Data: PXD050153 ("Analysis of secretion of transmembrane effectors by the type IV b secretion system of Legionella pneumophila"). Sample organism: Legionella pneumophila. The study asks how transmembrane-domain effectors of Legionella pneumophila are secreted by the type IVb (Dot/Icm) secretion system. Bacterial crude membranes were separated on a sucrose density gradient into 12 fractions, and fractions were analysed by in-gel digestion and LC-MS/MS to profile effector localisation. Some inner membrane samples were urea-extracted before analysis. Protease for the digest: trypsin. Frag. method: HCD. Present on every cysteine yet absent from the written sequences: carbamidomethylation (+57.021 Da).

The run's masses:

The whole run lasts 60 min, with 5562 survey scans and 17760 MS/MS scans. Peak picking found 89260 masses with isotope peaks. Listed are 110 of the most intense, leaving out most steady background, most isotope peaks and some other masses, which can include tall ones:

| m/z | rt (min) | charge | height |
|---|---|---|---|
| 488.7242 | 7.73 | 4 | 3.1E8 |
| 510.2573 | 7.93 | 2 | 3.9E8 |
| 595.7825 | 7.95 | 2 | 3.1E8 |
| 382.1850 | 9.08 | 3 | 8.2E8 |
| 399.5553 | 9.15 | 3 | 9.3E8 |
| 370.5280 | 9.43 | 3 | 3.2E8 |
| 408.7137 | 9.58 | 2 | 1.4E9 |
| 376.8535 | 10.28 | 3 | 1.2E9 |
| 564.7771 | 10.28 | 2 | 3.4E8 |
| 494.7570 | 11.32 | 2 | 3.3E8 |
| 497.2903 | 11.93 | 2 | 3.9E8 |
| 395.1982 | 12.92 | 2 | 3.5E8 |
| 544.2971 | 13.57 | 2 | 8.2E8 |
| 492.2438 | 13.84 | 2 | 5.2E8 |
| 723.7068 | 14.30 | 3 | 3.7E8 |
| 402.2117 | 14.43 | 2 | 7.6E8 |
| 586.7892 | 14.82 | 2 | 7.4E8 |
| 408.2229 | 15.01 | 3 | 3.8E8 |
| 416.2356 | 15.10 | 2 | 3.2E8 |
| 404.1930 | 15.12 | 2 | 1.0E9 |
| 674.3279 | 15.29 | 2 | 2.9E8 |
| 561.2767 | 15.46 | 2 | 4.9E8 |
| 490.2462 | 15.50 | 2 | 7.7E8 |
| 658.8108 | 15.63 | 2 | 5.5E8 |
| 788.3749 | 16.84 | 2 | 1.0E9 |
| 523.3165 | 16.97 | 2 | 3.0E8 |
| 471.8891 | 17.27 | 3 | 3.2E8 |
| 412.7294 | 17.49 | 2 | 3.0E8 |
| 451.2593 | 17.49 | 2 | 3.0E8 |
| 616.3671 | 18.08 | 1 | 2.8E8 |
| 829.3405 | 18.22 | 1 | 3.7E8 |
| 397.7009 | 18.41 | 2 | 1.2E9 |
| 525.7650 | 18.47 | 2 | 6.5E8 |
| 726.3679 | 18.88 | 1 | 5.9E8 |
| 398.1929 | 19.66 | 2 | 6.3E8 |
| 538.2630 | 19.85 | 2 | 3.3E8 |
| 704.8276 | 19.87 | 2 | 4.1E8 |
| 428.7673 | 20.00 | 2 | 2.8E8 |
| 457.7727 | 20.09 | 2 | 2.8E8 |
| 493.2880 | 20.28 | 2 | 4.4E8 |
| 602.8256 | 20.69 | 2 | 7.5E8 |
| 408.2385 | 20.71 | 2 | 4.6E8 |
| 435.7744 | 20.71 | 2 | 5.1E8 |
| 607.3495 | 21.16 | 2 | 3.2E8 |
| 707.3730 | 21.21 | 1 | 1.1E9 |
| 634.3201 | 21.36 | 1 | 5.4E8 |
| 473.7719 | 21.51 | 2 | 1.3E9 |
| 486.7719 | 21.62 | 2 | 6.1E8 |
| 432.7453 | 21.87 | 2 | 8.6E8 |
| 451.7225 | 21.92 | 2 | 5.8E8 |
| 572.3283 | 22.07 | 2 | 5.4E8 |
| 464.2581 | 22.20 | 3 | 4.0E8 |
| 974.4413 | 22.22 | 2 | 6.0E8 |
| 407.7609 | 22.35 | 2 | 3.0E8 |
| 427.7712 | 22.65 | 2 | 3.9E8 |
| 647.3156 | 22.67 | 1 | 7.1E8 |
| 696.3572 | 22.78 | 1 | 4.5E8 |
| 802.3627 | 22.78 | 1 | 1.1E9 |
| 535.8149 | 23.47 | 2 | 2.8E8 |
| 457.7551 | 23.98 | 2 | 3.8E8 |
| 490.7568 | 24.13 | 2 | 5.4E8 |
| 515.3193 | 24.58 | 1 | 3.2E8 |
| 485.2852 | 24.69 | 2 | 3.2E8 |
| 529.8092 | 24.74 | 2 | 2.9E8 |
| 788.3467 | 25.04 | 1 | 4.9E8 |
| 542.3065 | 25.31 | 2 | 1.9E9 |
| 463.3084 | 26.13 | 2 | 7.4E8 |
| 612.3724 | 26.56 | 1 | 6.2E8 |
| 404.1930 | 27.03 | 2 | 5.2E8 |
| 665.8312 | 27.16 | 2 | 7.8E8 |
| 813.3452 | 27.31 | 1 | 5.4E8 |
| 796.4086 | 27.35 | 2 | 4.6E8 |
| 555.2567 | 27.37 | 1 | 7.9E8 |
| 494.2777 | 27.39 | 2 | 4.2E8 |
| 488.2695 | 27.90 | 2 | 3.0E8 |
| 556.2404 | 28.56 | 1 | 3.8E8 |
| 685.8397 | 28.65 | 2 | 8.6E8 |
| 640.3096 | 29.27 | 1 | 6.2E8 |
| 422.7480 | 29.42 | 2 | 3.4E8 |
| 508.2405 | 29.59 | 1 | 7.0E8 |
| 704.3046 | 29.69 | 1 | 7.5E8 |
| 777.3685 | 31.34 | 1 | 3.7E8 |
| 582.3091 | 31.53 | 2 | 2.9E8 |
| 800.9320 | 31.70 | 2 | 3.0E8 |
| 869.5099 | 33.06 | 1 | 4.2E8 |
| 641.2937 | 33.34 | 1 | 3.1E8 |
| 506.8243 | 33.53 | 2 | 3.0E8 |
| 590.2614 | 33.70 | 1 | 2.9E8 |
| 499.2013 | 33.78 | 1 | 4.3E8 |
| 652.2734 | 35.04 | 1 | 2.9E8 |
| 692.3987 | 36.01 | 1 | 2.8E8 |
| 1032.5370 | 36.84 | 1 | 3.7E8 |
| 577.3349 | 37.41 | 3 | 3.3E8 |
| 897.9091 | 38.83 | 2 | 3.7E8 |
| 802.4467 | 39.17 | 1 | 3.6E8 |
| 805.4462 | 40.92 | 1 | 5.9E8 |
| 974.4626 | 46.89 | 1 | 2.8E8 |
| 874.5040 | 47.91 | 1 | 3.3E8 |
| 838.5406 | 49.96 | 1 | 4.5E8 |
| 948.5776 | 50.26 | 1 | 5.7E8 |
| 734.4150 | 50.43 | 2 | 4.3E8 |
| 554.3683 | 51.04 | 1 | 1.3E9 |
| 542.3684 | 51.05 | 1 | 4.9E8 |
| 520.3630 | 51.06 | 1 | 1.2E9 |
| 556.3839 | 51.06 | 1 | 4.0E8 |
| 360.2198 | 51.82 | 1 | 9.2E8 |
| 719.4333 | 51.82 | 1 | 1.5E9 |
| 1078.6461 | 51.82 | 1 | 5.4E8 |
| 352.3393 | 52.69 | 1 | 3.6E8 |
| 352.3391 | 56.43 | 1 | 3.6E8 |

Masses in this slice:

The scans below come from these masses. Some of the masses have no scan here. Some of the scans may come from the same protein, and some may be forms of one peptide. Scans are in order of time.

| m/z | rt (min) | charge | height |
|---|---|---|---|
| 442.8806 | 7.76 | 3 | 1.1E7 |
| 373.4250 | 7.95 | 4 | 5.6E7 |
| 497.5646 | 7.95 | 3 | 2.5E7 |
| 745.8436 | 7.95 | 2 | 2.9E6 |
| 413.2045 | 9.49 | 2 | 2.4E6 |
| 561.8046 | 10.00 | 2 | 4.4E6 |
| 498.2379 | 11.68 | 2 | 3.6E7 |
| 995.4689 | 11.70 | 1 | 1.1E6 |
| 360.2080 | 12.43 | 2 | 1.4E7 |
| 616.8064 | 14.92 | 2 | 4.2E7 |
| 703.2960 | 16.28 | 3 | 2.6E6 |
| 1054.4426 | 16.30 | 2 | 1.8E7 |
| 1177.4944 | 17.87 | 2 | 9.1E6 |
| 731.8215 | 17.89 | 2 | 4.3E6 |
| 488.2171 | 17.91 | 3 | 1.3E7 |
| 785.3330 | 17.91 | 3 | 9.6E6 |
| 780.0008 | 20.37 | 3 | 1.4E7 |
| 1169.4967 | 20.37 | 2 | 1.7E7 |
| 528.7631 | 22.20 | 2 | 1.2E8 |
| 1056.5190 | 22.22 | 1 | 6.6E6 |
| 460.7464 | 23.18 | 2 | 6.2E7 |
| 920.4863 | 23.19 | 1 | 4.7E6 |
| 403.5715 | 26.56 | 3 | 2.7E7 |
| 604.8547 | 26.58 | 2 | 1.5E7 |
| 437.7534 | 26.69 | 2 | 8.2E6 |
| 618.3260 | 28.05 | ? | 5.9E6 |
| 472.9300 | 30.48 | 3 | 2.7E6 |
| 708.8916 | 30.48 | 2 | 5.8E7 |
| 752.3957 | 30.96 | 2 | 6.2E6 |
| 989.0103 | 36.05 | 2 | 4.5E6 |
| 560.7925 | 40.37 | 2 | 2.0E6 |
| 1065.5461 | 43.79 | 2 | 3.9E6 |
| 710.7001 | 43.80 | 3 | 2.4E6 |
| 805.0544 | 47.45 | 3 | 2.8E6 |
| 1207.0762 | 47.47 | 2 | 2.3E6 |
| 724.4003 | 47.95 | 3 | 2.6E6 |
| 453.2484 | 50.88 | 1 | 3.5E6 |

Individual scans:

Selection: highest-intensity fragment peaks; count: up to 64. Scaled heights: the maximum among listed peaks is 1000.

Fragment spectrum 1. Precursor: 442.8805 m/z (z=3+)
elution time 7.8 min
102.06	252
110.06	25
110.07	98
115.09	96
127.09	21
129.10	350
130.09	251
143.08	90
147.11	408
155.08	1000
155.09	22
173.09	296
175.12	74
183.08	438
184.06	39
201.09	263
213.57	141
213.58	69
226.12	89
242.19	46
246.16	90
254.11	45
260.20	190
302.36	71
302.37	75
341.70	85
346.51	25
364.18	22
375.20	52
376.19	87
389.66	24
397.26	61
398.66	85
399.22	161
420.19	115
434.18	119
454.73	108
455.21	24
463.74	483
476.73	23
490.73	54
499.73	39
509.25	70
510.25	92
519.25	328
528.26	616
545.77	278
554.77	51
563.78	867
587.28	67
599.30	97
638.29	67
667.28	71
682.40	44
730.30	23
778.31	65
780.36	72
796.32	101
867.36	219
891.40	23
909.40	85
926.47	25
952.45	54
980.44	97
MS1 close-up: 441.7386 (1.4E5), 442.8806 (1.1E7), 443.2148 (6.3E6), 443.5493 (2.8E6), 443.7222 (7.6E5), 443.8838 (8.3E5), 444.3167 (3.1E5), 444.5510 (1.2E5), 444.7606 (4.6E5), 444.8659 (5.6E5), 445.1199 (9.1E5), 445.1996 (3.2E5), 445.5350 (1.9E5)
Interpretation: EAAEEDREHIK, very strong, 99%
Peaks accounted for: y9^2+ (563.78) | y8^2+ (528.26) | y7^2+ (463.74) | b2-18 (183.08) | y1 (147.11) | y1-18 (129.10) | y8-18^2+ (519.25) | a2 (173.09) | b2 (201.09) | a1 (102.06) | y1-17 (130.09) | y2 (260.20) | y6^2+ (399.22) | y7-18^2+ (454.73) | immonium H (110.07) | y10^2+ (599.30) | internal AA-28 (115.09) | internal AA (143.08) | y9^3+ (376.19) | y5^2+ (341.70) | y3 (397.26) | y9-18^2+ (554.77) | y2-18 (242.19) | b3-18 (254.11) | y5 (682.40) | y7 (926.47)

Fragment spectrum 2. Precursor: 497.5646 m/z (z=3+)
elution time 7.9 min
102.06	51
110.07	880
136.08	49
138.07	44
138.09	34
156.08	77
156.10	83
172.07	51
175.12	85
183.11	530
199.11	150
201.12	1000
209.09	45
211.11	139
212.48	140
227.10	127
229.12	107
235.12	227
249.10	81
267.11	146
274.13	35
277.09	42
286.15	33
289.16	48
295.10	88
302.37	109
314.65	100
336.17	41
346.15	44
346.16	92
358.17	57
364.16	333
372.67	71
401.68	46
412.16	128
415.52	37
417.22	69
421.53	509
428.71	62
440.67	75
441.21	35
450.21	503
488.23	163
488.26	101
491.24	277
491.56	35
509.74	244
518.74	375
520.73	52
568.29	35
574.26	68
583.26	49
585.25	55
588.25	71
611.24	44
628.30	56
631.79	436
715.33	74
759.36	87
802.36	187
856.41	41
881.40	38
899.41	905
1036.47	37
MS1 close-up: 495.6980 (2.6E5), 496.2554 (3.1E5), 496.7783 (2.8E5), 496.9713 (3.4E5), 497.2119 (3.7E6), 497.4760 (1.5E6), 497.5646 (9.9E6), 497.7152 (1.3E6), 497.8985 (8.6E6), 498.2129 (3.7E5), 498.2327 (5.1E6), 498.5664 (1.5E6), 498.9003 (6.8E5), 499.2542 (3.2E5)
Interpretation: EVPEHPSSHGCVR, very strong, 99%
Peaks accounted for: a2 (201.12) | y8 (899.41) | immonium H (110.07) | y11^3+ (421.53) | y8^2+ (450.21) | y11^2+ (631.79) | y9^2+ (518.74) | internal PEH (364.16) | y4 (491.24) | y9-18^2+ (509.74) | internal HP (235.12) | y7 (802.36) | internal PE-28 (199.11) | internal EH (267.11) | b2-18 (211.11) | internal PE (227.10) | b2 (229.12) | y5^2+ (314.65) | y1 (175.12) | internal EH-18 (249.10) | y6 (715.33) | b5-18 (574.26) | y6^2+ (358.17) | y5 (628.30) | a1 (102.06) | y10^2+ (583.26) | y7^2+ (401.68) | internal PE-18 (209.09) | internal PEH-18 (346.15) | y8-18 (881.40) | y9 (1036.47) | precursor-18^3+ (491.56) | y8-18^2+ (441.21)

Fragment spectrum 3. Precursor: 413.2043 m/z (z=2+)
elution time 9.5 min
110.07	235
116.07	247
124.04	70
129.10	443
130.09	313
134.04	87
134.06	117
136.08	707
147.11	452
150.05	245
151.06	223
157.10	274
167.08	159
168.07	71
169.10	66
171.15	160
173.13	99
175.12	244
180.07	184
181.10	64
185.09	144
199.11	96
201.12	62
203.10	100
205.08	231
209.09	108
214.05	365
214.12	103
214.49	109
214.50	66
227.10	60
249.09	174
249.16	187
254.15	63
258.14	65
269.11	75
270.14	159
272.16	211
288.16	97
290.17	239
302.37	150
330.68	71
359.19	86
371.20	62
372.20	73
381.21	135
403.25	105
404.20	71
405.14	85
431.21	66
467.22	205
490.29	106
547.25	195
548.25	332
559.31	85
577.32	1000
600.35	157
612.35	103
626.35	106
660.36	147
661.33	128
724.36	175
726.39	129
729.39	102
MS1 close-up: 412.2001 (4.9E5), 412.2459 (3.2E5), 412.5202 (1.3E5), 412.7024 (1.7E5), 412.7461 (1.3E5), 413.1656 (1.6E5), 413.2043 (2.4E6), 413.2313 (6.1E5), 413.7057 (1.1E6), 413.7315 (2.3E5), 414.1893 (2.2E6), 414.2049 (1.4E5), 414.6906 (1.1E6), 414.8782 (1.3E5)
Interpretation: TM[Oxidation]SSLE[Methyl]K, strong, 90%
Peaks accounted for: y5 (577.32) | y1 (147.11) | y1-18 (129.10) | y1-17 (130.09) | y2 (290.17) | y2-18 (272.16) | y6 (724.36) | b2 (249.09) | internal SSL-18 (270.14) | y6-64 (660.36) | b2-64 (185.09) | precursor-64^2+ (381.21) | y4 (490.29) | y3 (403.25) | internal SSL (288.16) | b4-18 (405.14) | y5-18 (559.31) | precursor-18^2+ (404.20) | internal SSLE[Methyl] (431.21)

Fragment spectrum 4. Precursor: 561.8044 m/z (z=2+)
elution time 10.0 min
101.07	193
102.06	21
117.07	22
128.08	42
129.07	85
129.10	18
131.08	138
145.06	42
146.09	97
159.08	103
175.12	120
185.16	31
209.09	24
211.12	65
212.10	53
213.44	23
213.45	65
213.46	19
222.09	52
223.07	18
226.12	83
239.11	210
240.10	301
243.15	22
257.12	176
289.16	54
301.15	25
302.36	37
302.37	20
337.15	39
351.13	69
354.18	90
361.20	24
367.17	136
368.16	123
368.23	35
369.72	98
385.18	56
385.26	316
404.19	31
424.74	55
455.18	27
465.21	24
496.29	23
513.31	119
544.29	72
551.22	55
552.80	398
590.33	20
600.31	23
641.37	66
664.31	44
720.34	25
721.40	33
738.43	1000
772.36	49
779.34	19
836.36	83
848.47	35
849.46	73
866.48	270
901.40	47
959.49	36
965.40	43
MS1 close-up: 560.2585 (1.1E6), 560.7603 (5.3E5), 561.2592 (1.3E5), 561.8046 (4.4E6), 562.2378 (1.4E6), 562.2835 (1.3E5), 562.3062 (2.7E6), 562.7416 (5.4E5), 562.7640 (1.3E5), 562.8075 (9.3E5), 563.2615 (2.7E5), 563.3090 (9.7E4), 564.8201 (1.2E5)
Interpretation: QQQPQQPLR, very strong, 99%
Peaks accounted for: y6 (738.43) | precursor-18^2+ (552.80) | y3 (385.26) | b2-17 (240.10) | y7 (866.48) | b2-18 (239.11) | a1 (101.07) | b2 (257.12) | b3-18 (367.17) | b3-17 (368.16) | y1 (175.12) | y4 (513.31) | y6^2+ (369.72) | internal QQP (354.18) | internal QP (226.12) | y7-17 (849.46) | y5 (641.37) | b3 (385.18) | y3-17 (368.23) | y6-17 (721.40) | b6-18 (720.34) | b4-17 (465.21) | y6-17^2+ (361.20) | y4-17 (496.29)

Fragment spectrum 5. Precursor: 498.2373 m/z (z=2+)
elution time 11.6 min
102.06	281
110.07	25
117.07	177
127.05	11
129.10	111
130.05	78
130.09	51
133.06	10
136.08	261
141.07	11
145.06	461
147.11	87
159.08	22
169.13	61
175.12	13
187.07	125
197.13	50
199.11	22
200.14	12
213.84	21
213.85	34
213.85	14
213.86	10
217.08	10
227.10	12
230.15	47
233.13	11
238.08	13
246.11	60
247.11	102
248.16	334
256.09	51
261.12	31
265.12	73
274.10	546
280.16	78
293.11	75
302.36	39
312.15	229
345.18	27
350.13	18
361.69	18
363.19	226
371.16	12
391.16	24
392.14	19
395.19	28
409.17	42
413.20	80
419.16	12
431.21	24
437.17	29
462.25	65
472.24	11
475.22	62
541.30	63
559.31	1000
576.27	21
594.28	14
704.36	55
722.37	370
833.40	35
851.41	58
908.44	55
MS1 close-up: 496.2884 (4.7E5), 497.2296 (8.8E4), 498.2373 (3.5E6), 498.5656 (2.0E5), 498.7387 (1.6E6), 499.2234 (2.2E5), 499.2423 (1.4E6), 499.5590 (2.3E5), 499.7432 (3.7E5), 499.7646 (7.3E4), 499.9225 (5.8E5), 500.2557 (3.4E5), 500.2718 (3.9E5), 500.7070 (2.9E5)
Interpretation: SGEYPVDTK, very strong, 99%
Peaks accounted for: y5 (559.31) | b3 (274.10) | b2 (145.06) | y6 (722.37) | y2 (248.16) | immonium E (102.06) | immonium Y (136.08) | internal PVD (312.15) | y3 (363.19) | a2 (117.07) | internal GE (187.07) | y1-18 (129.10) | y1 (147.11) | internal PVDT (413.20) | y5^2+ (280.16) | internal EY (293.11) | internal EY-28 (265.12) | y4 (462.25) | y5-18 (541.30) | internal YPVD (475.22) | internal PV-28 (169.13) | a3 (246.11) | y7 (851.41) | y6-18 (704.36) | y8 (908.44) | b3-18 (256.09) | y1-17 (130.09) | internal PV (197.13) | y2-18 (230.15) | a4 (409.17) | y7-18 (833.40) | internal YP (261.12) | b4 (437.17) | y3-18 (345.18) | internal GE-28 (159.08) | internal GEY (350.13) | y6^2+ (361.69) | b4-18 (419.16) | internal YP-28 (233.13) | b2-18 (127.05) | internal DT (217.08)

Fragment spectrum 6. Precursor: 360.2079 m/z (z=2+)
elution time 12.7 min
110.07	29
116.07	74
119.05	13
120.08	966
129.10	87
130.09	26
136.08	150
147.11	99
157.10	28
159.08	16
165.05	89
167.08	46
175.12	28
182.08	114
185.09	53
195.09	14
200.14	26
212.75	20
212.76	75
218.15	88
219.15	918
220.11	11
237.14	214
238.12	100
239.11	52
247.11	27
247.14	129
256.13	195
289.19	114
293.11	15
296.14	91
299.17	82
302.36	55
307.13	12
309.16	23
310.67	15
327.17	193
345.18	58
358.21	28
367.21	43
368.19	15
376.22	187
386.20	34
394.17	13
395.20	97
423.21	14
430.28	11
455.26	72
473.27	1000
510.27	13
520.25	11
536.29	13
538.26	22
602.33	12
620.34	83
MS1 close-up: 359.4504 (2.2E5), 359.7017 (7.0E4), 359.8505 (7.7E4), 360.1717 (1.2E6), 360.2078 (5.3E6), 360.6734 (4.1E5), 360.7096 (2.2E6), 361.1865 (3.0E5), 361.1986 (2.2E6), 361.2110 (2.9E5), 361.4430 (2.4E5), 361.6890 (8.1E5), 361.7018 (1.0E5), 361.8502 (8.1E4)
Interpretation: VFPSAAK, very strong, 99%
Peaks accounted for: y5 (473.27) | immonium F (120.08) | a2 (219.15) | y5^2+ (237.14) | internal PSA (256.13) | internal PSAA (327.17) | y4 (376.22) | b2 (247.14) | y3 (289.19) | internal PSA-18 (238.12) | y1 (147.11) | y2 (218.15) | y1-18 (129.10) | y6 (620.34) | y5-18 (455.26) | internal PS (185.09) | internal PS-18 (167.08) | internal PS-28 (157.10) | y4-18 (358.21) | y1-17 (130.09) | y2-18 (200.14) | internal SA (159.08) | y6^2+ (310.67) | y6-18 (602.33)

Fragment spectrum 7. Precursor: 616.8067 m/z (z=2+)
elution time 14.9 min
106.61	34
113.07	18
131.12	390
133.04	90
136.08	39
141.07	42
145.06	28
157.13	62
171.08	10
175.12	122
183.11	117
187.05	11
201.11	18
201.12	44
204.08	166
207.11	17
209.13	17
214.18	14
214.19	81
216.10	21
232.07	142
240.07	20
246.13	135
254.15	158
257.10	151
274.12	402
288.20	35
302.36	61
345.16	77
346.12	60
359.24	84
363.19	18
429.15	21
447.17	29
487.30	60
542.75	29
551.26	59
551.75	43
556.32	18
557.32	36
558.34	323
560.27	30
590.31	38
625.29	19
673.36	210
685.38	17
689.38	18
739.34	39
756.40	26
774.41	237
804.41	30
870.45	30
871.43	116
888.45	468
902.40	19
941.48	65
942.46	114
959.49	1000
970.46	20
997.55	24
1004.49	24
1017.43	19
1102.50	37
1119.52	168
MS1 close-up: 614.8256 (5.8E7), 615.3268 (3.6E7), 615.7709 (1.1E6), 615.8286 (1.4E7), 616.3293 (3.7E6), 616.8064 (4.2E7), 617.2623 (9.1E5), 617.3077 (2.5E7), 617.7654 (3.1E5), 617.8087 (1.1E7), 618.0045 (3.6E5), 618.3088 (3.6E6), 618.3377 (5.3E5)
Interpretation: ICANTDAQALR, very strong, 99%
Peaks accounted for: y9 (959.49) | y8 (888.45) | b2 (274.12) | y5 (558.34) | y7 (774.41) | y6 (673.36) | y10 (1119.52) | internal CA-28 (204.08) | internal CA (232.07) | a2 (246.13) | y1 (175.12) | y8-17 (871.43) | y9-17 (942.46) | immonium C(cam) (133.04) | y3 (359.24) | b3 (345.16) | y9-18 (941.48) | internal CAN (346.12) | y4 (487.30) | y10-18^2+ (551.26) | y10-17^2+ (551.75) | y10-17 (1102.50) | y2 (288.20) | y8-18 (870.45) | y10^2+ (560.27) | internal CANT (447.17) | y7-18 (756.40) | internal NT (216.10)

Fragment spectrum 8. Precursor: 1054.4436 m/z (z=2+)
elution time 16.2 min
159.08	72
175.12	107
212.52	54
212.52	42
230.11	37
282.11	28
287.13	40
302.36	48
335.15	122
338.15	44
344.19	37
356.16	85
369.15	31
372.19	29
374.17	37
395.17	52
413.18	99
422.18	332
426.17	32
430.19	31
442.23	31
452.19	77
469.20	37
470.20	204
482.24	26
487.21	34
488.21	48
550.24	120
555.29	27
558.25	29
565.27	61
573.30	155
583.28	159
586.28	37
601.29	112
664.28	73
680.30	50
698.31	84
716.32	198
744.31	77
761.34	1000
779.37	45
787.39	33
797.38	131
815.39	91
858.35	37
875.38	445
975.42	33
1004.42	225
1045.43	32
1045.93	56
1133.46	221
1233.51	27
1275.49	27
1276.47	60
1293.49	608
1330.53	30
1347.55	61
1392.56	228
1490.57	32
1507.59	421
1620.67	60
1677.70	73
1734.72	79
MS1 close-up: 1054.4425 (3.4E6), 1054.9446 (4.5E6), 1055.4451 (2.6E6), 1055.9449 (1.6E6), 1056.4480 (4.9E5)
Interpretation: TGAGSGGIDVCEENPNQSCR, very strong, 99%
Peaks accounted for: y6 (761.34) | y10 (1293.49) | y7 (875.38) | y12 (1507.59) | y3 (422.18) | y11 (1392.56) | y8 (1004.42) | y9 (1133.46) | b7-18 (470.20) | b9 (716.32) | b8-18 (583.28) | a8 (573.30) | b10-18 (797.38) | y2 (335.15) | y4 (550.24) | b8 (601.29) | y1 (175.12) | b6-18 (413.18) | b10 (815.39) | b5-18 (356.16) | b9-18 (698.31) | y15 (1734.72) | y6-17 (744.31) | y14 (1677.70) | y5 (664.28) | b2 (159.08) | b14 (1347.55) | y10-17 (1276.47) | y13 (1620.67) | precursor-17^2+ (1045.93) | b7 (488.21) | b4 (287.13) | b3 (230.11) | b5 (374.17) | y7-17 (858.35) | b11 (975.42) | a10 (787.39) | y12-17 (1490.57) | precursor-18^2+ (1045.43) | b14-17 (1330.53) | y10-18 (1275.49) | b13 (1233.51)

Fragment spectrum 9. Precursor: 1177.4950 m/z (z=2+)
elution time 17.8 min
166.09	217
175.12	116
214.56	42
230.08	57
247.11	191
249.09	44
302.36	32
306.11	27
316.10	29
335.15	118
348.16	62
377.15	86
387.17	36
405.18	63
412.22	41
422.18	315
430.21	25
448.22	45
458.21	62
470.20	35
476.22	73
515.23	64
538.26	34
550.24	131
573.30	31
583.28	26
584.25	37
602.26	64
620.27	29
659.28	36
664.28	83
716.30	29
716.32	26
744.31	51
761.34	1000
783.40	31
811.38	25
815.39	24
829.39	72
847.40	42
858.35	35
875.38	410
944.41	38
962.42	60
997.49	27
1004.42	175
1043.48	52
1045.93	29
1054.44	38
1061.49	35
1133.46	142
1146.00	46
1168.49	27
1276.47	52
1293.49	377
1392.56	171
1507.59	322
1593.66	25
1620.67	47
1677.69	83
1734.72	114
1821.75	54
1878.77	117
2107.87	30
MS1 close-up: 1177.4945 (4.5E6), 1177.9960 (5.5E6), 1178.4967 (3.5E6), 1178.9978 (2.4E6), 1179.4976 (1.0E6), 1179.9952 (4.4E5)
Against scan 8, the neutral mass is about 246.10 Da heavier. Shared peaks include that scan's y8, y9, y10, y11, y12, y13, y14 and y15. Moved by the same mass: scan 8's b2 to 405.18 (b4 here), b3 to 476.22 (b5 here), b5 to 620.27 (b7 here), b8 to 847.40 (b10 here), b9 to 962.42 (b11 here).
Interpretation: VM[Oxidation]TGAGSGGIDVCEENPNQSCR, very strong, 99%
Peaks accounted for: y6 (761.34) | y7 (875.38) | y10 (1293.49) | y12 (1507.59) | y3 (422.18) | b2 (247.11) | y8 (1004.42) | y11 (1392.56) | y9 (1133.46) | y4 (550.24) | y2 (335.15) | y17 (1878.77) | y1 (175.12) | y15 (1734.72) | internal M[Oxidation]TGA (377.15) | y14 (1677.69) | y5 (664.28) | b5 (476.22) | b10-18 (829.39) | b6-18 (515.23) | b7-18 (602.26) | b4 (405.18) | b3 (348.16) | b5-18 (458.21) | b11 (962.42) | y16 (1821.75) | y10-17 (1276.47) | b12-18 (1043.48) | y6-17 (744.31) | y13 (1620.67) | a5 (448.22) | internal M[Oxidation]T (249.09) | b10 (847.40) | b5-64 (412.22) | b11-18 (944.41) | y20^2+ (1054.44) | b4-18 (387.17) | b8-18 (659.28) | y7-17 (858.35) | b12 (1061.49) | b10-64 (783.40) | y20 (2107.87) | b7 (620.27) | b9-18 (716.30) | y20-17^2+ (1045.93) | internal M[Oxidation]TG (306.11) | b12-64 (997.49) | precursor-18^2+ (1168.49) | b16 (1593.66)

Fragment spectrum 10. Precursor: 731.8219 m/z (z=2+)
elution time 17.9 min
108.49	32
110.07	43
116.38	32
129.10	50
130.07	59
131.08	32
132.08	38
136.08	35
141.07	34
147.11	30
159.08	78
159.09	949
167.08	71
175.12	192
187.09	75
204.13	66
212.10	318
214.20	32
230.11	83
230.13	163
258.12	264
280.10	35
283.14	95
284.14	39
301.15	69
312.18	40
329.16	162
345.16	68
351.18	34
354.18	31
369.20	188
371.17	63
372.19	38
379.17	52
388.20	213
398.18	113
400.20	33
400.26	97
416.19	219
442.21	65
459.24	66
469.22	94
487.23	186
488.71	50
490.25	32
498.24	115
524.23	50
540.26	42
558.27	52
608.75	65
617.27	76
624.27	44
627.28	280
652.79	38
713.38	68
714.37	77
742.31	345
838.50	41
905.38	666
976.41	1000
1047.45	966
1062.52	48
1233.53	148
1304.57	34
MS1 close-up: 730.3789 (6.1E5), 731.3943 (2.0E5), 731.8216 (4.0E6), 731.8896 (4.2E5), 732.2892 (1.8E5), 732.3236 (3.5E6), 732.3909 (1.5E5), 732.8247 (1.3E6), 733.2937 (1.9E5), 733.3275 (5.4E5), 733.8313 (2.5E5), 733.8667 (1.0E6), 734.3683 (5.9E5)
Interpretation: ASAWAAYDEEGHR, very strong, 99%
Peaks accounted for: y8 (976.41) | y9 (1047.45) | immonium W (159.09) | y7 (905.38) | y6 (742.31) | b3-18 (212.10) | y5 (627.28) | internal AW (258.12) | b4 (416.19) | a4 (388.20) | y1 (175.12) | y3 (369.20) | b5 (487.23) | internal AW-28 (230.13) | internal AWA (329.16) | y10 (1233.53) | y4 (498.24) | b4-18 (398.18) | b5-18 (469.22) | b3 (230.11) | b2 (159.08) | y10^2+ (617.27) | internal SAW (345.16) | a5 (459.24) | y10-17^2+ (608.75) | b6 (558.27) | y9^2+ (524.23) | y8^2+ (488.71) | immonium H (110.07) | b6-18 (540.26) | y2 (312.18) | y11^2+ (652.79) | immonium Y (136.08) | b2-18 (141.07) | y11 (1304.57) | internal AWAA (400.20) | a2 (131.08)

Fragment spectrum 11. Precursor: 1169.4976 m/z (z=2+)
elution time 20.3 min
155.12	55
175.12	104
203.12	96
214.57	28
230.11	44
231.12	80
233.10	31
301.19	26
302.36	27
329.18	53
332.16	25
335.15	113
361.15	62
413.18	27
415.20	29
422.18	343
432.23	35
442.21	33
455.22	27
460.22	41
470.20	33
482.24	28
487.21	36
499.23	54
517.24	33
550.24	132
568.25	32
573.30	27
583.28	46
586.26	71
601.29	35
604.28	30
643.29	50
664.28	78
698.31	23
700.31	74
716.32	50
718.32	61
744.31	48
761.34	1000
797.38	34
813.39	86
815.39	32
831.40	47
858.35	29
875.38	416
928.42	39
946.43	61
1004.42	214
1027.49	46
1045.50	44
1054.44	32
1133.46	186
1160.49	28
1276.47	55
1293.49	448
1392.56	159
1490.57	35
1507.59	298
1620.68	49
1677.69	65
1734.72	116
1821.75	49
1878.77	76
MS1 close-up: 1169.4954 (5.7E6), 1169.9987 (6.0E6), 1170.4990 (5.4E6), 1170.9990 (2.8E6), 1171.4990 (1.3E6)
Against scan 9, this peptide measures about 15.99 Da lighter. Recurring here: that scan's y11, y12, y13, y14, y15, y16, y17 and y20^2+. Moved by the same mass: scan 9's b2 to 231.12, b3 to 332.16, b5 to 460.22, b7 to 604.28, b10 to 831.40.
Interpretation: VMTGAGSGGIDVCEENPNQSCR, very strong, 99%
Peaks accounted for: y6 (761.34) | y10 (1293.49) | y7 (875.38) | y3 (422.18) | y12 (1507.59) | y8 (1004.42) | y9 (1133.46) | y11 (1392.56) | y4 (550.24) | y15 (1734.72) | y2 (335.15) | y1 (175.12) | a2 (203.12) | b10-18 (813.39) | b2 (231.12) | y5 (664.28) | y17 (1878.77) | b9-18 (700.31) | b7-18 (586.26) | y14 (1677.69) | internal MTGA (361.15) | b9 (718.32) | b11 (946.43) | y10-17 (1276.47) | b6-18 (499.23) | b8-18 (643.29) | y13 (1620.68) | y16 (1821.75) | y6-17 (744.31) | b10 (831.40) | b12-18 (1027.49) | internal TGA (230.11) | b12 (1045.50) | b5 (460.22) | b11-18 (928.42) | a5 (432.23) | y12-17 (1490.57) | b5-18 (442.21) | b6 (517.24) | y20^2+ (1054.44) | internal MT (233.10) | b7 (604.28) | y7-17 (858.35) | precursor-18^2+ (1160.49) | b3 (332.16)

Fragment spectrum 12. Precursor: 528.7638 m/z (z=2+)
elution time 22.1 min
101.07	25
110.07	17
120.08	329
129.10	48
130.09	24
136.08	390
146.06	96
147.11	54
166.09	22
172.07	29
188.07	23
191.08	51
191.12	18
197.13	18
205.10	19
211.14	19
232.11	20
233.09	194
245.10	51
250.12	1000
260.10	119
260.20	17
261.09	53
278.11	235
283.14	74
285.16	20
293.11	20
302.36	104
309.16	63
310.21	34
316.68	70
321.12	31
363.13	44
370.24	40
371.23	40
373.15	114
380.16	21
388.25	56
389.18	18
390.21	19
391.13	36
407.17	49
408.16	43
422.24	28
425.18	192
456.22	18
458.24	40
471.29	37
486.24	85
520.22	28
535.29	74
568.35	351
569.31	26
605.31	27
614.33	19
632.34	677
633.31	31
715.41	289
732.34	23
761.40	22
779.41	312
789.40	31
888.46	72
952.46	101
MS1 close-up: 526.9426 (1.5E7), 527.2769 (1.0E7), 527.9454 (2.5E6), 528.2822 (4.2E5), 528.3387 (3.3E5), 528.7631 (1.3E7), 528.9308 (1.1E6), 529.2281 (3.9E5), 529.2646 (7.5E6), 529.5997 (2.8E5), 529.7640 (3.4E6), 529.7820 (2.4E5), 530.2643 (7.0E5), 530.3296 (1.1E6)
Interpretation: NYFPM[Oxidation]QIK, very strong, 99%
Peaks accounted for: a2 (250.12) | y5 (632.34) | immonium Y (136.08) | y5-64 (568.35) | immonium F (120.08) | y6 (779.41) | y6-64 (715.41) | b2 (278.11) | b3 (425.18) | b2-18 (260.10) | internal PM[Oxidation]Q (373.15) | internal PM[Oxidation]QI (486.24) | y4 (535.29) | y5^2+ (316.68) | y3 (388.25) | y1 (147.11) | b2-17 (261.09) | internal PM[Oxidation] (245.10) | b3-18 (407.17) | y1-18 (129.10) | b3-17 (408.16) | y3-17 (371.23) | y3-18 (370.24) | y4-64 (471.29) | internal FPM[Oxidation]Q (520.22) | immonium Q (101.07) | y1-17 (130.09) | y6^2+ (390.21) | internal M[Oxidation]QI (389.18) | y2 (260.20)

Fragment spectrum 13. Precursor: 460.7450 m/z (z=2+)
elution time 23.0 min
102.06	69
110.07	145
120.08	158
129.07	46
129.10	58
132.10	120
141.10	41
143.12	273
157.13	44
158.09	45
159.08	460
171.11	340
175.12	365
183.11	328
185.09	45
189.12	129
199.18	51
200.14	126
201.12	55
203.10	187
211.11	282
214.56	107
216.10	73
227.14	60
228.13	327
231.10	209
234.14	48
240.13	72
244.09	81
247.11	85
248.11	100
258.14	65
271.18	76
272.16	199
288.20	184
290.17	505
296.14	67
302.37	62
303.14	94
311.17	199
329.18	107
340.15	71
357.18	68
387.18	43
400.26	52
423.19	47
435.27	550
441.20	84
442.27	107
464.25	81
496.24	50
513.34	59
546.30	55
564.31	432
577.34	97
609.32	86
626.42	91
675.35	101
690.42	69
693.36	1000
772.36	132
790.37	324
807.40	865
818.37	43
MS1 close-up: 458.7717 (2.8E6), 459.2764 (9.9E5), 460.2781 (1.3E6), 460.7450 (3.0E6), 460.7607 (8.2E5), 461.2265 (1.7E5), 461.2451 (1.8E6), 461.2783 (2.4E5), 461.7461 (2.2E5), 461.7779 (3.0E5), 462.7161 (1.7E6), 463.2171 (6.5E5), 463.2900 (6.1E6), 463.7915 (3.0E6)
Interpretation: LNEEFLR, very strong, 99%
Peaks accounted for: y5 (693.36) | y6 (807.40) | y3 (435.27) | y4 (564.31) | y1 (175.12) | b2 (228.13) | y6-17 (790.37) | b2-17 (211.11) | y2 (288.20) | immonium F (120.08) | a2 (200.14) | a3 (329.18) | y5-18 (675.35) | internal NE (244.09) | y2-17 (271.18) | internal NE-28 (216.10) | b3-17 (340.15) | immonium E (102.06) | b3 (357.18) | y4-18 (546.30) | y1-17 (158.09)

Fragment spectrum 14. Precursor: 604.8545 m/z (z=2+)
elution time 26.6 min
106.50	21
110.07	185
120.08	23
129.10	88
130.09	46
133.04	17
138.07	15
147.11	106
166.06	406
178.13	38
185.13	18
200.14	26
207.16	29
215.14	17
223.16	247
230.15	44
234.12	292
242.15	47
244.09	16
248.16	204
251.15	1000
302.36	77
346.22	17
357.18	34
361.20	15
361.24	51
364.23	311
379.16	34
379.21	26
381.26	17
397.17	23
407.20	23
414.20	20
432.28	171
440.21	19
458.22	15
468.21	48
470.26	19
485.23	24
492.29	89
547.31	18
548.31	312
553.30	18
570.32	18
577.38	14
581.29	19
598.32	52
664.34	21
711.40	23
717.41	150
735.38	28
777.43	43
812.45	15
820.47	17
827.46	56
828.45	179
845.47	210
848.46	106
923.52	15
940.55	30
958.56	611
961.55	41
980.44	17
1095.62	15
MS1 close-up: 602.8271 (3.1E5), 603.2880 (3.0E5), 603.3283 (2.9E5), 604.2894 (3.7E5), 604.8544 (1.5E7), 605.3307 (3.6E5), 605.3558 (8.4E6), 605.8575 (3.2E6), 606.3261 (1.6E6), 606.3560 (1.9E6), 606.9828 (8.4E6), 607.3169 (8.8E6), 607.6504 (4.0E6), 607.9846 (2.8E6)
Interpretation: IHIQLGDALTK, very strong, 99%
Peaks accounted for: b2 (251.15) | y9 (958.56) | y10^2+ (548.31) | b3 (364.23) | a2 (223.16) | y8 (845.47) | y2 (248.16) | immonium H (110.07) | y8-17 (828.45) | y4 (432.28) | y7 (717.41) | b8 (848.46) | y1 (147.11) | b4 (492.29) | y1-18 (129.10) | y8-18 (827.46) | y3 (361.24) | internal IQ (242.15) | y1-17 (130.09) | y2-18 (230.15) | b7 (777.43) | b9 (961.55) | internal LGDA (357.18) | y9-18 (940.55) | internal HIQ (379.21) | internal QLGD (414.20) | internal AL (185.13) | y5 (547.31) | internal LT (215.14) | a8 (820.47) | b3-18 (346.22) | internal GDA (244.09) | y10 (1095.62)

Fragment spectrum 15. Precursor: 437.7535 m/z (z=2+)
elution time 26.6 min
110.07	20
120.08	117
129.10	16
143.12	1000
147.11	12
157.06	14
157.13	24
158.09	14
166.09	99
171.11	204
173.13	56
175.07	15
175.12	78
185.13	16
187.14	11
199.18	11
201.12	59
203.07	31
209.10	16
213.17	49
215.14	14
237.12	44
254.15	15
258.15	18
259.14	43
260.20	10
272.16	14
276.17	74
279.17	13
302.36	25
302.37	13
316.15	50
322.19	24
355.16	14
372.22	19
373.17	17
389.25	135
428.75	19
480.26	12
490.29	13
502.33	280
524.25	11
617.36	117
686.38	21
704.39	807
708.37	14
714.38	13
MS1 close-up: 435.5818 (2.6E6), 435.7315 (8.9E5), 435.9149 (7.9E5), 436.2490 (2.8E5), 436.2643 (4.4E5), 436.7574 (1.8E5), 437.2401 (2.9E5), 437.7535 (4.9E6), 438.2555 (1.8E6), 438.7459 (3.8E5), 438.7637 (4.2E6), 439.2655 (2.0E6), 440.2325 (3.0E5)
Interpretation: GISDLITR, very strong, 99%
Peaks accounted for: a2 (143.12) | y6 (704.39) | y4 (502.33) | b2 (171.11) | y3 (389.25) | y5 (617.36) | y1 (175.12) | y2 (276.17) | internal IS (201.12) | internal IS-28 (173.13) | internal ISD (316.15) | y2-17 (259.14) | internal SD (203.07) | y6-18 (686.38) | precursor-18^2+ (428.75) | y3-17 (372.22) | b3 (258.15) | b4 (373.17) | internal SD-28 (175.07) | internal IT (215.14) | b4-18 (355.16) | y1-17 (158.09) | internal IT-28 (187.14)

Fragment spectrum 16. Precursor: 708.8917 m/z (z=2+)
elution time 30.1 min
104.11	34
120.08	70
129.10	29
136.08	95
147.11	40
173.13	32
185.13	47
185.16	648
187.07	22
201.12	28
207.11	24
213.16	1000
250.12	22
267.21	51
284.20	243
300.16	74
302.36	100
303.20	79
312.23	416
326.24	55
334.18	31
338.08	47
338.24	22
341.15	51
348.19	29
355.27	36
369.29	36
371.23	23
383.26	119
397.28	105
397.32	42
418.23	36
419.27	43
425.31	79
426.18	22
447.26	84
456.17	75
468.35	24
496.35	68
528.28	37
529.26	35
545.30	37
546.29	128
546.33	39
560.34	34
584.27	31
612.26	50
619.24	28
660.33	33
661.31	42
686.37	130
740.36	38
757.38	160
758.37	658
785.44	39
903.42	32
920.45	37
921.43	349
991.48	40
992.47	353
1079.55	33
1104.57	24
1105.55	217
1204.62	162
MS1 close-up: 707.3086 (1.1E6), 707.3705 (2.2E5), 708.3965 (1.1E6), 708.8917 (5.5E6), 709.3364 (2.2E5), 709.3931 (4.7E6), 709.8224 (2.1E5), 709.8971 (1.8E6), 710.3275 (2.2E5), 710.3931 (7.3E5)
Interpretation: VIVLAYPDQN[Deamidated]GVK, very strong, 98%
Peaks accounted for: b2 (213.16) | y7 (758.37) | a2 (185.16) | b3 (312.23) | y9 (992.47) | y8 (921.43) | internal VLA (284.20) | y10 (1105.55) | y11 (1204.62) | y5 (546.29) | internal IVLA (397.28) | immonium Y (136.08) | internal VLAY (447.26) | y3 (303.20) | b4 (425.31) | internal PDQN[Deamidated] (456.17) | b5 (496.35) | internal IVL (326.24) | internal PDQ (341.15) | internal PDQN[Deamidated]GV (612.26) | internal LA (185.13) | a4 (397.32) | y6 (661.31) | y1 (147.11) | y7-18 (740.36) | y4 (418.23) | y5-17 (529.26) | y8-18 (903.42) | internal LAY (348.19) | y1-18 (129.10) | a5 (468.35)

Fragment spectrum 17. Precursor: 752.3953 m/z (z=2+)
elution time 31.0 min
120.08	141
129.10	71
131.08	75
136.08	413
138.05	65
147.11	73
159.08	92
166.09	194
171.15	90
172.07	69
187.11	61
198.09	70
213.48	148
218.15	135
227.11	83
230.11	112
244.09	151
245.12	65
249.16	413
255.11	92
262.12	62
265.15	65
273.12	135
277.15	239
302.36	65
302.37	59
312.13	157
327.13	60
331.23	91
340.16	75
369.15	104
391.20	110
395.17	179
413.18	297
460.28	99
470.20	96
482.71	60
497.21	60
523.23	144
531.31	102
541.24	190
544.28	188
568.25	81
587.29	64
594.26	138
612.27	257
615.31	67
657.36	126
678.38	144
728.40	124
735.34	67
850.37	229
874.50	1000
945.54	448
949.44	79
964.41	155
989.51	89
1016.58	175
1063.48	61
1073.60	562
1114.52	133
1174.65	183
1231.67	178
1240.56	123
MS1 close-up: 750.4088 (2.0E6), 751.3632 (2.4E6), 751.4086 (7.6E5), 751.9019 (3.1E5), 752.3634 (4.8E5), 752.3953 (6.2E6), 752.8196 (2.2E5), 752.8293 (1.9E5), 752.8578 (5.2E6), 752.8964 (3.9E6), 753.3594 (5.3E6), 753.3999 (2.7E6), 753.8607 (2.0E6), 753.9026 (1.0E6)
Interpretation: GGGTGTGAAPVFAEIAK, very strong, 99%
Peaks accounted for: y8 (874.50) | y11 (1073.60) | y9 (945.54) | b6-18 (413.18) | b9-18 (612.27) | b8-18 (541.24) | internal PVFAE (544.28) | y12 (1174.65) | y13 (1231.67) | y10 (1016.58) | b5-18 (312.13) | y6 (678.38) | immonium F (120.08) | y2 (218.15) | b4 (273.12) | internal PVFAEI (657.36) | internal TGA (230.11) | y5 (531.31) | y4 (460.28) | b7-18 (470.20) | internal GT (159.08) | b4-18 (255.11) | y3 (331.23) | internal GT-28 (131.08) | y1 (147.11) | y1-18 (129.10) | b3 (172.07) | a4 (245.12)

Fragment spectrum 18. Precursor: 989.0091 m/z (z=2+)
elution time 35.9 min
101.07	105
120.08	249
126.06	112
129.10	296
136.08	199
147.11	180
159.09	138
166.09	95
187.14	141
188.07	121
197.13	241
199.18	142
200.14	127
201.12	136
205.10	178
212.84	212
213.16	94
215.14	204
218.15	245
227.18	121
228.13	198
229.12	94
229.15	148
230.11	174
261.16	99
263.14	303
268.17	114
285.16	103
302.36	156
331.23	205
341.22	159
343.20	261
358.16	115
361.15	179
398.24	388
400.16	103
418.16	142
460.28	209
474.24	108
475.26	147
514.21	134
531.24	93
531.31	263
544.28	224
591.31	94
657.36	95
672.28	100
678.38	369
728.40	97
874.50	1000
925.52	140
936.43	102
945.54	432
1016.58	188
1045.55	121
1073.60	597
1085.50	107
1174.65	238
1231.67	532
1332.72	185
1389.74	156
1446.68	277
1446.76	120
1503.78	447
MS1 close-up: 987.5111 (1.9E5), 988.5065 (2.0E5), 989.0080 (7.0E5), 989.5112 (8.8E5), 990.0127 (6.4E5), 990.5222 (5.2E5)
Relative to scan 17, this peptide measures about 473.23 Da heavier. Shared peaks include scan 17's y5, y6, y8, y9, y10, y11, y12 and y13.
Interpretation: ITAGMGGGTGTGAAPVFAEIAK, very strong, 99%
Peaks accounted for: y8 (874.50) | y11 (1073.60) | y13 (1231.67) | y17 (1503.78) | y9 (945.54) | y6 (678.38) | y1-18 (129.10) | y5 (531.31) | b4 (343.20) | immonium F (120.08) | y2 (218.15) | b2-18 (197.13) | y12 (1174.65) | internal PVFAE (544.28) | y4 (460.28) | y3 (331.23) | b2 (215.14) | y10 (1016.58) | y14 (1332.72) | y1 (147.11) | internal TAGM (361.15) | internal TAG (230.11) | y15 (1389.74) | a2 (187.14) | y2-17 (201.12) | y2-18 (200.14) | y16 (1446.76) | b3-18 (268.17) | b5 (474.24) | b14-18 (1085.50) | internal PVFAEI (657.36)

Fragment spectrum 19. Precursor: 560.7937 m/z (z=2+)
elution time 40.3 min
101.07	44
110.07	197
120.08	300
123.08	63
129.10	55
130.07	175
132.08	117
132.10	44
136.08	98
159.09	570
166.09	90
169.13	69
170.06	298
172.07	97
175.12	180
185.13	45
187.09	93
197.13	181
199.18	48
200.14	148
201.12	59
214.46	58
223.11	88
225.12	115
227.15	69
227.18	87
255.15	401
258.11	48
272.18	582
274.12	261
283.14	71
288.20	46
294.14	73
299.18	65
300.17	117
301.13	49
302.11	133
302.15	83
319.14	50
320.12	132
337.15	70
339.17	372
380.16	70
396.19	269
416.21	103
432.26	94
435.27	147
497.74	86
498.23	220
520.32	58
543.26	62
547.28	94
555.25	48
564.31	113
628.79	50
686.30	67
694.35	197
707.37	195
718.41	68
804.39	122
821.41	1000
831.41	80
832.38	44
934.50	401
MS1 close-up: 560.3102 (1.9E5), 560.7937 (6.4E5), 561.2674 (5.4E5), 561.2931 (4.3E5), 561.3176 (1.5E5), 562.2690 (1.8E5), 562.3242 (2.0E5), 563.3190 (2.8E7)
Compared with scan 13, this peptide measures about 200.10 Da heavier. Shared peaks include scan 13's y1, y2, y3 and y4.
Interpretation: WLNE[Methyl]EFLR, strong, 85%; WLNEE[Methyl]FLR, very weak, 5%
Peaks accounted for (top candidate): y6 (821.41) | a2 (272.18) | immonium W (159.09) | y7 (934.50) | immonium F (120.08) | y5 (707.37) | y1 (175.12) | y3 (435.27) | y6-17 (804.39) | b2 (300.17) | y4 (564.31) | y4-17 (547.28) | internal NE[Methyl] (258.11) | y2 (288.20)

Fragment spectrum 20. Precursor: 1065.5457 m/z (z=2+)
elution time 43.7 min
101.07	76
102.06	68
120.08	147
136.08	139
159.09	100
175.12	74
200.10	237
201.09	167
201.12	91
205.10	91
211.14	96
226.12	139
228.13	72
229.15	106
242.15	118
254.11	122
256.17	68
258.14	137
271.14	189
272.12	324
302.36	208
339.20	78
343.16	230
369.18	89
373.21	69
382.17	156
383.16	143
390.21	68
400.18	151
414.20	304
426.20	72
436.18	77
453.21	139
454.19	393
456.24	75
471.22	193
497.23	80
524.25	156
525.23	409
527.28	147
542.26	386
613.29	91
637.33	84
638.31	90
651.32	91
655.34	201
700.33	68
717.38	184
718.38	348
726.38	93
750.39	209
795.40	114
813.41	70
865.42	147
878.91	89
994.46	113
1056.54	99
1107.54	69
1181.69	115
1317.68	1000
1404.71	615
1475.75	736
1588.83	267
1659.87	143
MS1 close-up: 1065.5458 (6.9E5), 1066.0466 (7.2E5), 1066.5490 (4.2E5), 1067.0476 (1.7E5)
Interpretation: QAAEAAIASPLLEDVNFSGAR, very strong, 99%
Peaks accounted for: y12 (1317.68) | y14 (1475.75) | y13 (1404.71) | b6-17 (525.23) | b5-17 (454.19) | b6 (542.26) | internal AAE (272.12) | y15 (1588.83) | b2 (200.10) | internal AAEA (343.16) | y7 (750.39) | b7 (655.34) | b5 (471.22) | b3 (271.14) | internal AE (201.09) | b6-18 (524.25) | b4-18 (382.17) | b4 (400.18) | y8 (865.42) | immonium F (120.08) | b4-17 (383.16) | y16 (1659.87) | b5-18 (453.21) | b3-17 (254.11) | b9-18 (795.40) | y9 (994.46) | precursor-18^2+ (1056.54) | internal PL (211.14) | b8 (726.38) | y6 (651.32) | b7-17 (638.31) | b7-18 (637.33) | a1 (101.07) | y1 (175.12) | b9 (813.41) | y10 (1107.54) | internal AAI (256.17) | y4 (390.21) | immonium E (102.06)

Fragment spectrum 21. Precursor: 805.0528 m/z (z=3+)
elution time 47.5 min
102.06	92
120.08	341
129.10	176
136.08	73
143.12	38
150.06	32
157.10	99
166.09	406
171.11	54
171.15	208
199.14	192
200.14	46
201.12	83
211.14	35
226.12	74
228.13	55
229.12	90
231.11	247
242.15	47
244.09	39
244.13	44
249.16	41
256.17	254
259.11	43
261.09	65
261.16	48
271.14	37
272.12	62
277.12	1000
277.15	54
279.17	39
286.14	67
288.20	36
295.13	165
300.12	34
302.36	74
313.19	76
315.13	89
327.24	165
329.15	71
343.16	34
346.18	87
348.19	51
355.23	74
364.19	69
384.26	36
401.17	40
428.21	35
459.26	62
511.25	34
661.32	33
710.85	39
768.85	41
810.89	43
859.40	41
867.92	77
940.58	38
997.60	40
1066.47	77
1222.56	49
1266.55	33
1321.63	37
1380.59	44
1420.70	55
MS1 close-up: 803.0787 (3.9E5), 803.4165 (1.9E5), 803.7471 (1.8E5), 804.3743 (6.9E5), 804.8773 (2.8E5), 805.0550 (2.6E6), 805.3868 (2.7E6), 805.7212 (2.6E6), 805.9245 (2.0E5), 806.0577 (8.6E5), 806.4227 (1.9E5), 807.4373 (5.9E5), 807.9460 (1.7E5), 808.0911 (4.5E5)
Interpretation: VVGVGGGGGNAVEHMVAENIDGVEF, strong, 90%
Peaks accounted for: y2-18 (277.12) | y1 (166.09) | immonium F (120.08) | b3 (256.17) | a2 (171.15) | b2 (199.14) | internal VG-28 (129.10) | y2 (295.13) | a4 (327.24) | internal VG (157.10) | immonium E (102.06) | internal VE (229.12) | internal AEN (315.13) | internal VE-28 (201.12) | b19^2+ (867.92) | internal VGVG (313.19) | b4 (355.23) | internal IDG (286.14) | internal DGV (272.12) | internal NI (228.13) | b16 (1420.70) | internal AV (171.11) | internal NI-28 (200.14) | b18^2+ (810.89) | b19-17^2+ (859.40) | internal DGVE (401.17) | b16^2+ (710.85) | internal EN (244.09) | internal AV-28 (143.12) | b15 (1321.63) | internal GVGG (271.14) | internal AENI (428.21) | internal NID (343.16) | b15^2+ (661.32)

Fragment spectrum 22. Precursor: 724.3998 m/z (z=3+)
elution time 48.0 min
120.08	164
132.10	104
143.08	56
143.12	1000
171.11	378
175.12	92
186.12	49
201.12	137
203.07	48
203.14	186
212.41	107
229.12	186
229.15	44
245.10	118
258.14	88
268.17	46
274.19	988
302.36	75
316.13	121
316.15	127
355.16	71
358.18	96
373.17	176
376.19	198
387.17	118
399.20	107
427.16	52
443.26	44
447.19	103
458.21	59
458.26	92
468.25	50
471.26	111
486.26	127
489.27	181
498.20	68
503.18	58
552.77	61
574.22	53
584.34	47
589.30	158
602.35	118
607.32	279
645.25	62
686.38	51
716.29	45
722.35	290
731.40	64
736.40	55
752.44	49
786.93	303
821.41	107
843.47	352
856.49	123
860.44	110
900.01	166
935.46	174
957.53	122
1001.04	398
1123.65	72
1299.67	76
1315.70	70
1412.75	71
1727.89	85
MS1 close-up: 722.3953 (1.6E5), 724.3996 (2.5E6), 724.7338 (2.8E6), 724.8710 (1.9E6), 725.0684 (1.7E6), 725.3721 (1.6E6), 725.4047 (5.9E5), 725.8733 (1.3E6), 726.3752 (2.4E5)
Compared with scan 15, the neutral mass is about 1296.69 Da heavier. Shared peaks include that scan's b2, b3, b4 and y1.
Interpretation: GISDLITRPGLINVDFADVR, very strong, 99%
Peaks accounted for: a2 (143.12) | y2 (274.19) | y18^2+ (1001.04) | b2 (171.11) | y15^2+ (843.47) | y14^2+ (786.93) | y6 (722.35) | y5 (607.32) | internal DL (229.12) | b4 (373.17) | y8 (935.46) | y16^2+ (900.01) | immonium F (120.08) | internal IS (201.12) | internal ISD (316.15) | b5 (486.26) | b8 (856.49) | y17^2+ (957.53) | y7 (821.41) | y1 (175.12) | a5 (458.26) | b3 (258.14) | b11 (1123.65) | b4-18 (355.16) | y12 (1315.70) | y13^2+ (736.40) | b5-18 (468.25) | internal SD (203.07) | internal PGL (268.17)

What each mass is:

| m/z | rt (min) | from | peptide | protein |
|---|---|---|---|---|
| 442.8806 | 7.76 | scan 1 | EAAEEDREHIK | ftsZ |
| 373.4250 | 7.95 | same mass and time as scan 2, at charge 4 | EVPEHPSSHGCVR | Enhanced entry protein EnhA (A0A0C9NYS4) |
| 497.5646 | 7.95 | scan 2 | EVPEHPSSHGCVR | Enhanced entry protein EnhA (A0A0C9NYS4) |
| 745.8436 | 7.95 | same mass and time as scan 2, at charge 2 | EVPEHPSSHGCVR | Enhanced entry protein EnhA (A0A0C9NYS4) |
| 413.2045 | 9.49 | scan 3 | TM[Oxidation]SSLE[Methyl]K | Enhanced entry protein EnhA (A0A0C9NYS4) |
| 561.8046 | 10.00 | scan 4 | QQQPQQPLR | ftsZ |
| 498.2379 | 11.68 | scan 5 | SGEYPVDTK | Enhanced entry protein EnhA (A0A0C9NYS4) |
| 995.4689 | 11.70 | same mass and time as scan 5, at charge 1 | SGEYPVDTK | Enhanced entry protein EnhA (A0A0C9NYS4) |
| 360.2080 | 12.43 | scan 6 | VFPSAAK | Enhanced entry protein EnhA (A0A0C9NYS4) |
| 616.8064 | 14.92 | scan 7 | ICANTDAQALR | ftsZ |
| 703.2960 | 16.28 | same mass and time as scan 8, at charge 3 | TGAGSGGIDVCEENPNQSCR | Enhanced entry protein EnhA (A0A0C9NYS4) |
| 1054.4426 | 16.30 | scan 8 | TGAGSGGIDVCEENPNQSCR | Enhanced entry protein EnhA (A0A0C9NYS4) |
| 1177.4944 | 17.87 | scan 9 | VM[Oxidation]TGAGSGGIDVCEENPNQSCR | Enhanced entry protein EnhA (A0A0C9NYS4) |
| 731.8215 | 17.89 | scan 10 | ASAWAAYDEEGHR | Enhanced entry protein EnhA (A0A0C9NYS4) |
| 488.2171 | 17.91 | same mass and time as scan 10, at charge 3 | ASAWAAYDEEGHR | Enhanced entry protein EnhA (A0A0C9NYS4) |
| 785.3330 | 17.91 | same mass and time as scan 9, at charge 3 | VM[Oxidation]TGAGSGGIDVCEENPNQSCR | Enhanced entry protein EnhA (A0A0C9NYS4) |
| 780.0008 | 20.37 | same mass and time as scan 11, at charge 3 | VMTGAGSGGIDVCEENPNQSCR | Enhanced entry protein EnhA (A0A0C9NYS4) |
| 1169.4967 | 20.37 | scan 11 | VMTGAGSGGIDVCEENPNQSCR | Enhanced entry protein EnhA (A0A0C9NYS4) |
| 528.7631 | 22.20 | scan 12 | NYFPM[Oxidation]QIK | Enhanced entry protein EnhA (A0A0C9NYS4) |
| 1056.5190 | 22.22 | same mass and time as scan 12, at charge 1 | NYFPM[Oxidation]QIK | Enhanced entry protein EnhA (A0A0C9NYS4) |
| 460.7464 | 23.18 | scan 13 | LNEEFLR | Enhanced entry protein EnhA (A0A0C9NYS4) |
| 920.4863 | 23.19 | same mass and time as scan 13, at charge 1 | LNEEFLR | Enhanced entry protein EnhA (A0A0C9NYS4) |
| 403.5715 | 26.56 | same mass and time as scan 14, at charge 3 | IHIQLGDALTK | ftsZ |
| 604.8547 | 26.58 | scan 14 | IHIQLGDALTK | ftsZ |
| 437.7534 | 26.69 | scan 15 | GISDLITR | ftsZ |
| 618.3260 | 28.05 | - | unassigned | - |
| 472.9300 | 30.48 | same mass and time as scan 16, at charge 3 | VIVLAYPDQN[Deamidated]GVK | Enhanced entry protein EnhA (A0A0C9NYS4) |
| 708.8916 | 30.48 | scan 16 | VIVLAYPDQN[Deamidated]GVK | Enhanced entry protein EnhA (A0A0C9NYS4) |
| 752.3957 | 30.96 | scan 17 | GGGTGTGAAPVFAEIAK | ftsZ |
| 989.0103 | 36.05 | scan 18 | ITAGMGGGTGTGAAPVFAEIAK | ftsZ |
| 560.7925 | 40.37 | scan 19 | WLNE[Methyl]EFLR (site uncertain) | Enhanced entry protein EnhA (A0A0C9NYS4) |
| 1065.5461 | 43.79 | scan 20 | QAAEAAIASPLLEDVNFSGAR | ftsZ |
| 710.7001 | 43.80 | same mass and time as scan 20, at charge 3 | QAAEAAIASPLLEDVNFSGAR | ftsZ |
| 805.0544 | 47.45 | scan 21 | VVGVGGGGGNAVEHMVAENIDGVEF | ftsZ |
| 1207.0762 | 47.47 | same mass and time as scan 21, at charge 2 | VVGVGGGGGNAVEHMVAENIDGVEF | ftsZ |
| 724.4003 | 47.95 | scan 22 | GISDLITRPGLINVDFADVR | ftsZ |
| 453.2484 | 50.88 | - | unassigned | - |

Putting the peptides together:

- Scans 1, 4, 7, 14, 15, 17, 18, 20, 21 and 22: 10 peptides of Cell division protein FtsZ (ftsZ, Q5ZSB0). These scans cover residues 18-53, 59-69, 82-92, 103-124, 198-217, 241-261 and 325-333 of its 398 residues.
- Scans 2, 3, 5, 6, 8, 9, 10, 11, 12, 13, 16 and 19: 11 peptides of Enhanced entry protein EnhA (C3928_04245, A0A0C9NYS4). These scans cover residues 48-55, 68-102, 120-128, 150-177 and 182-201 of its 203 residues.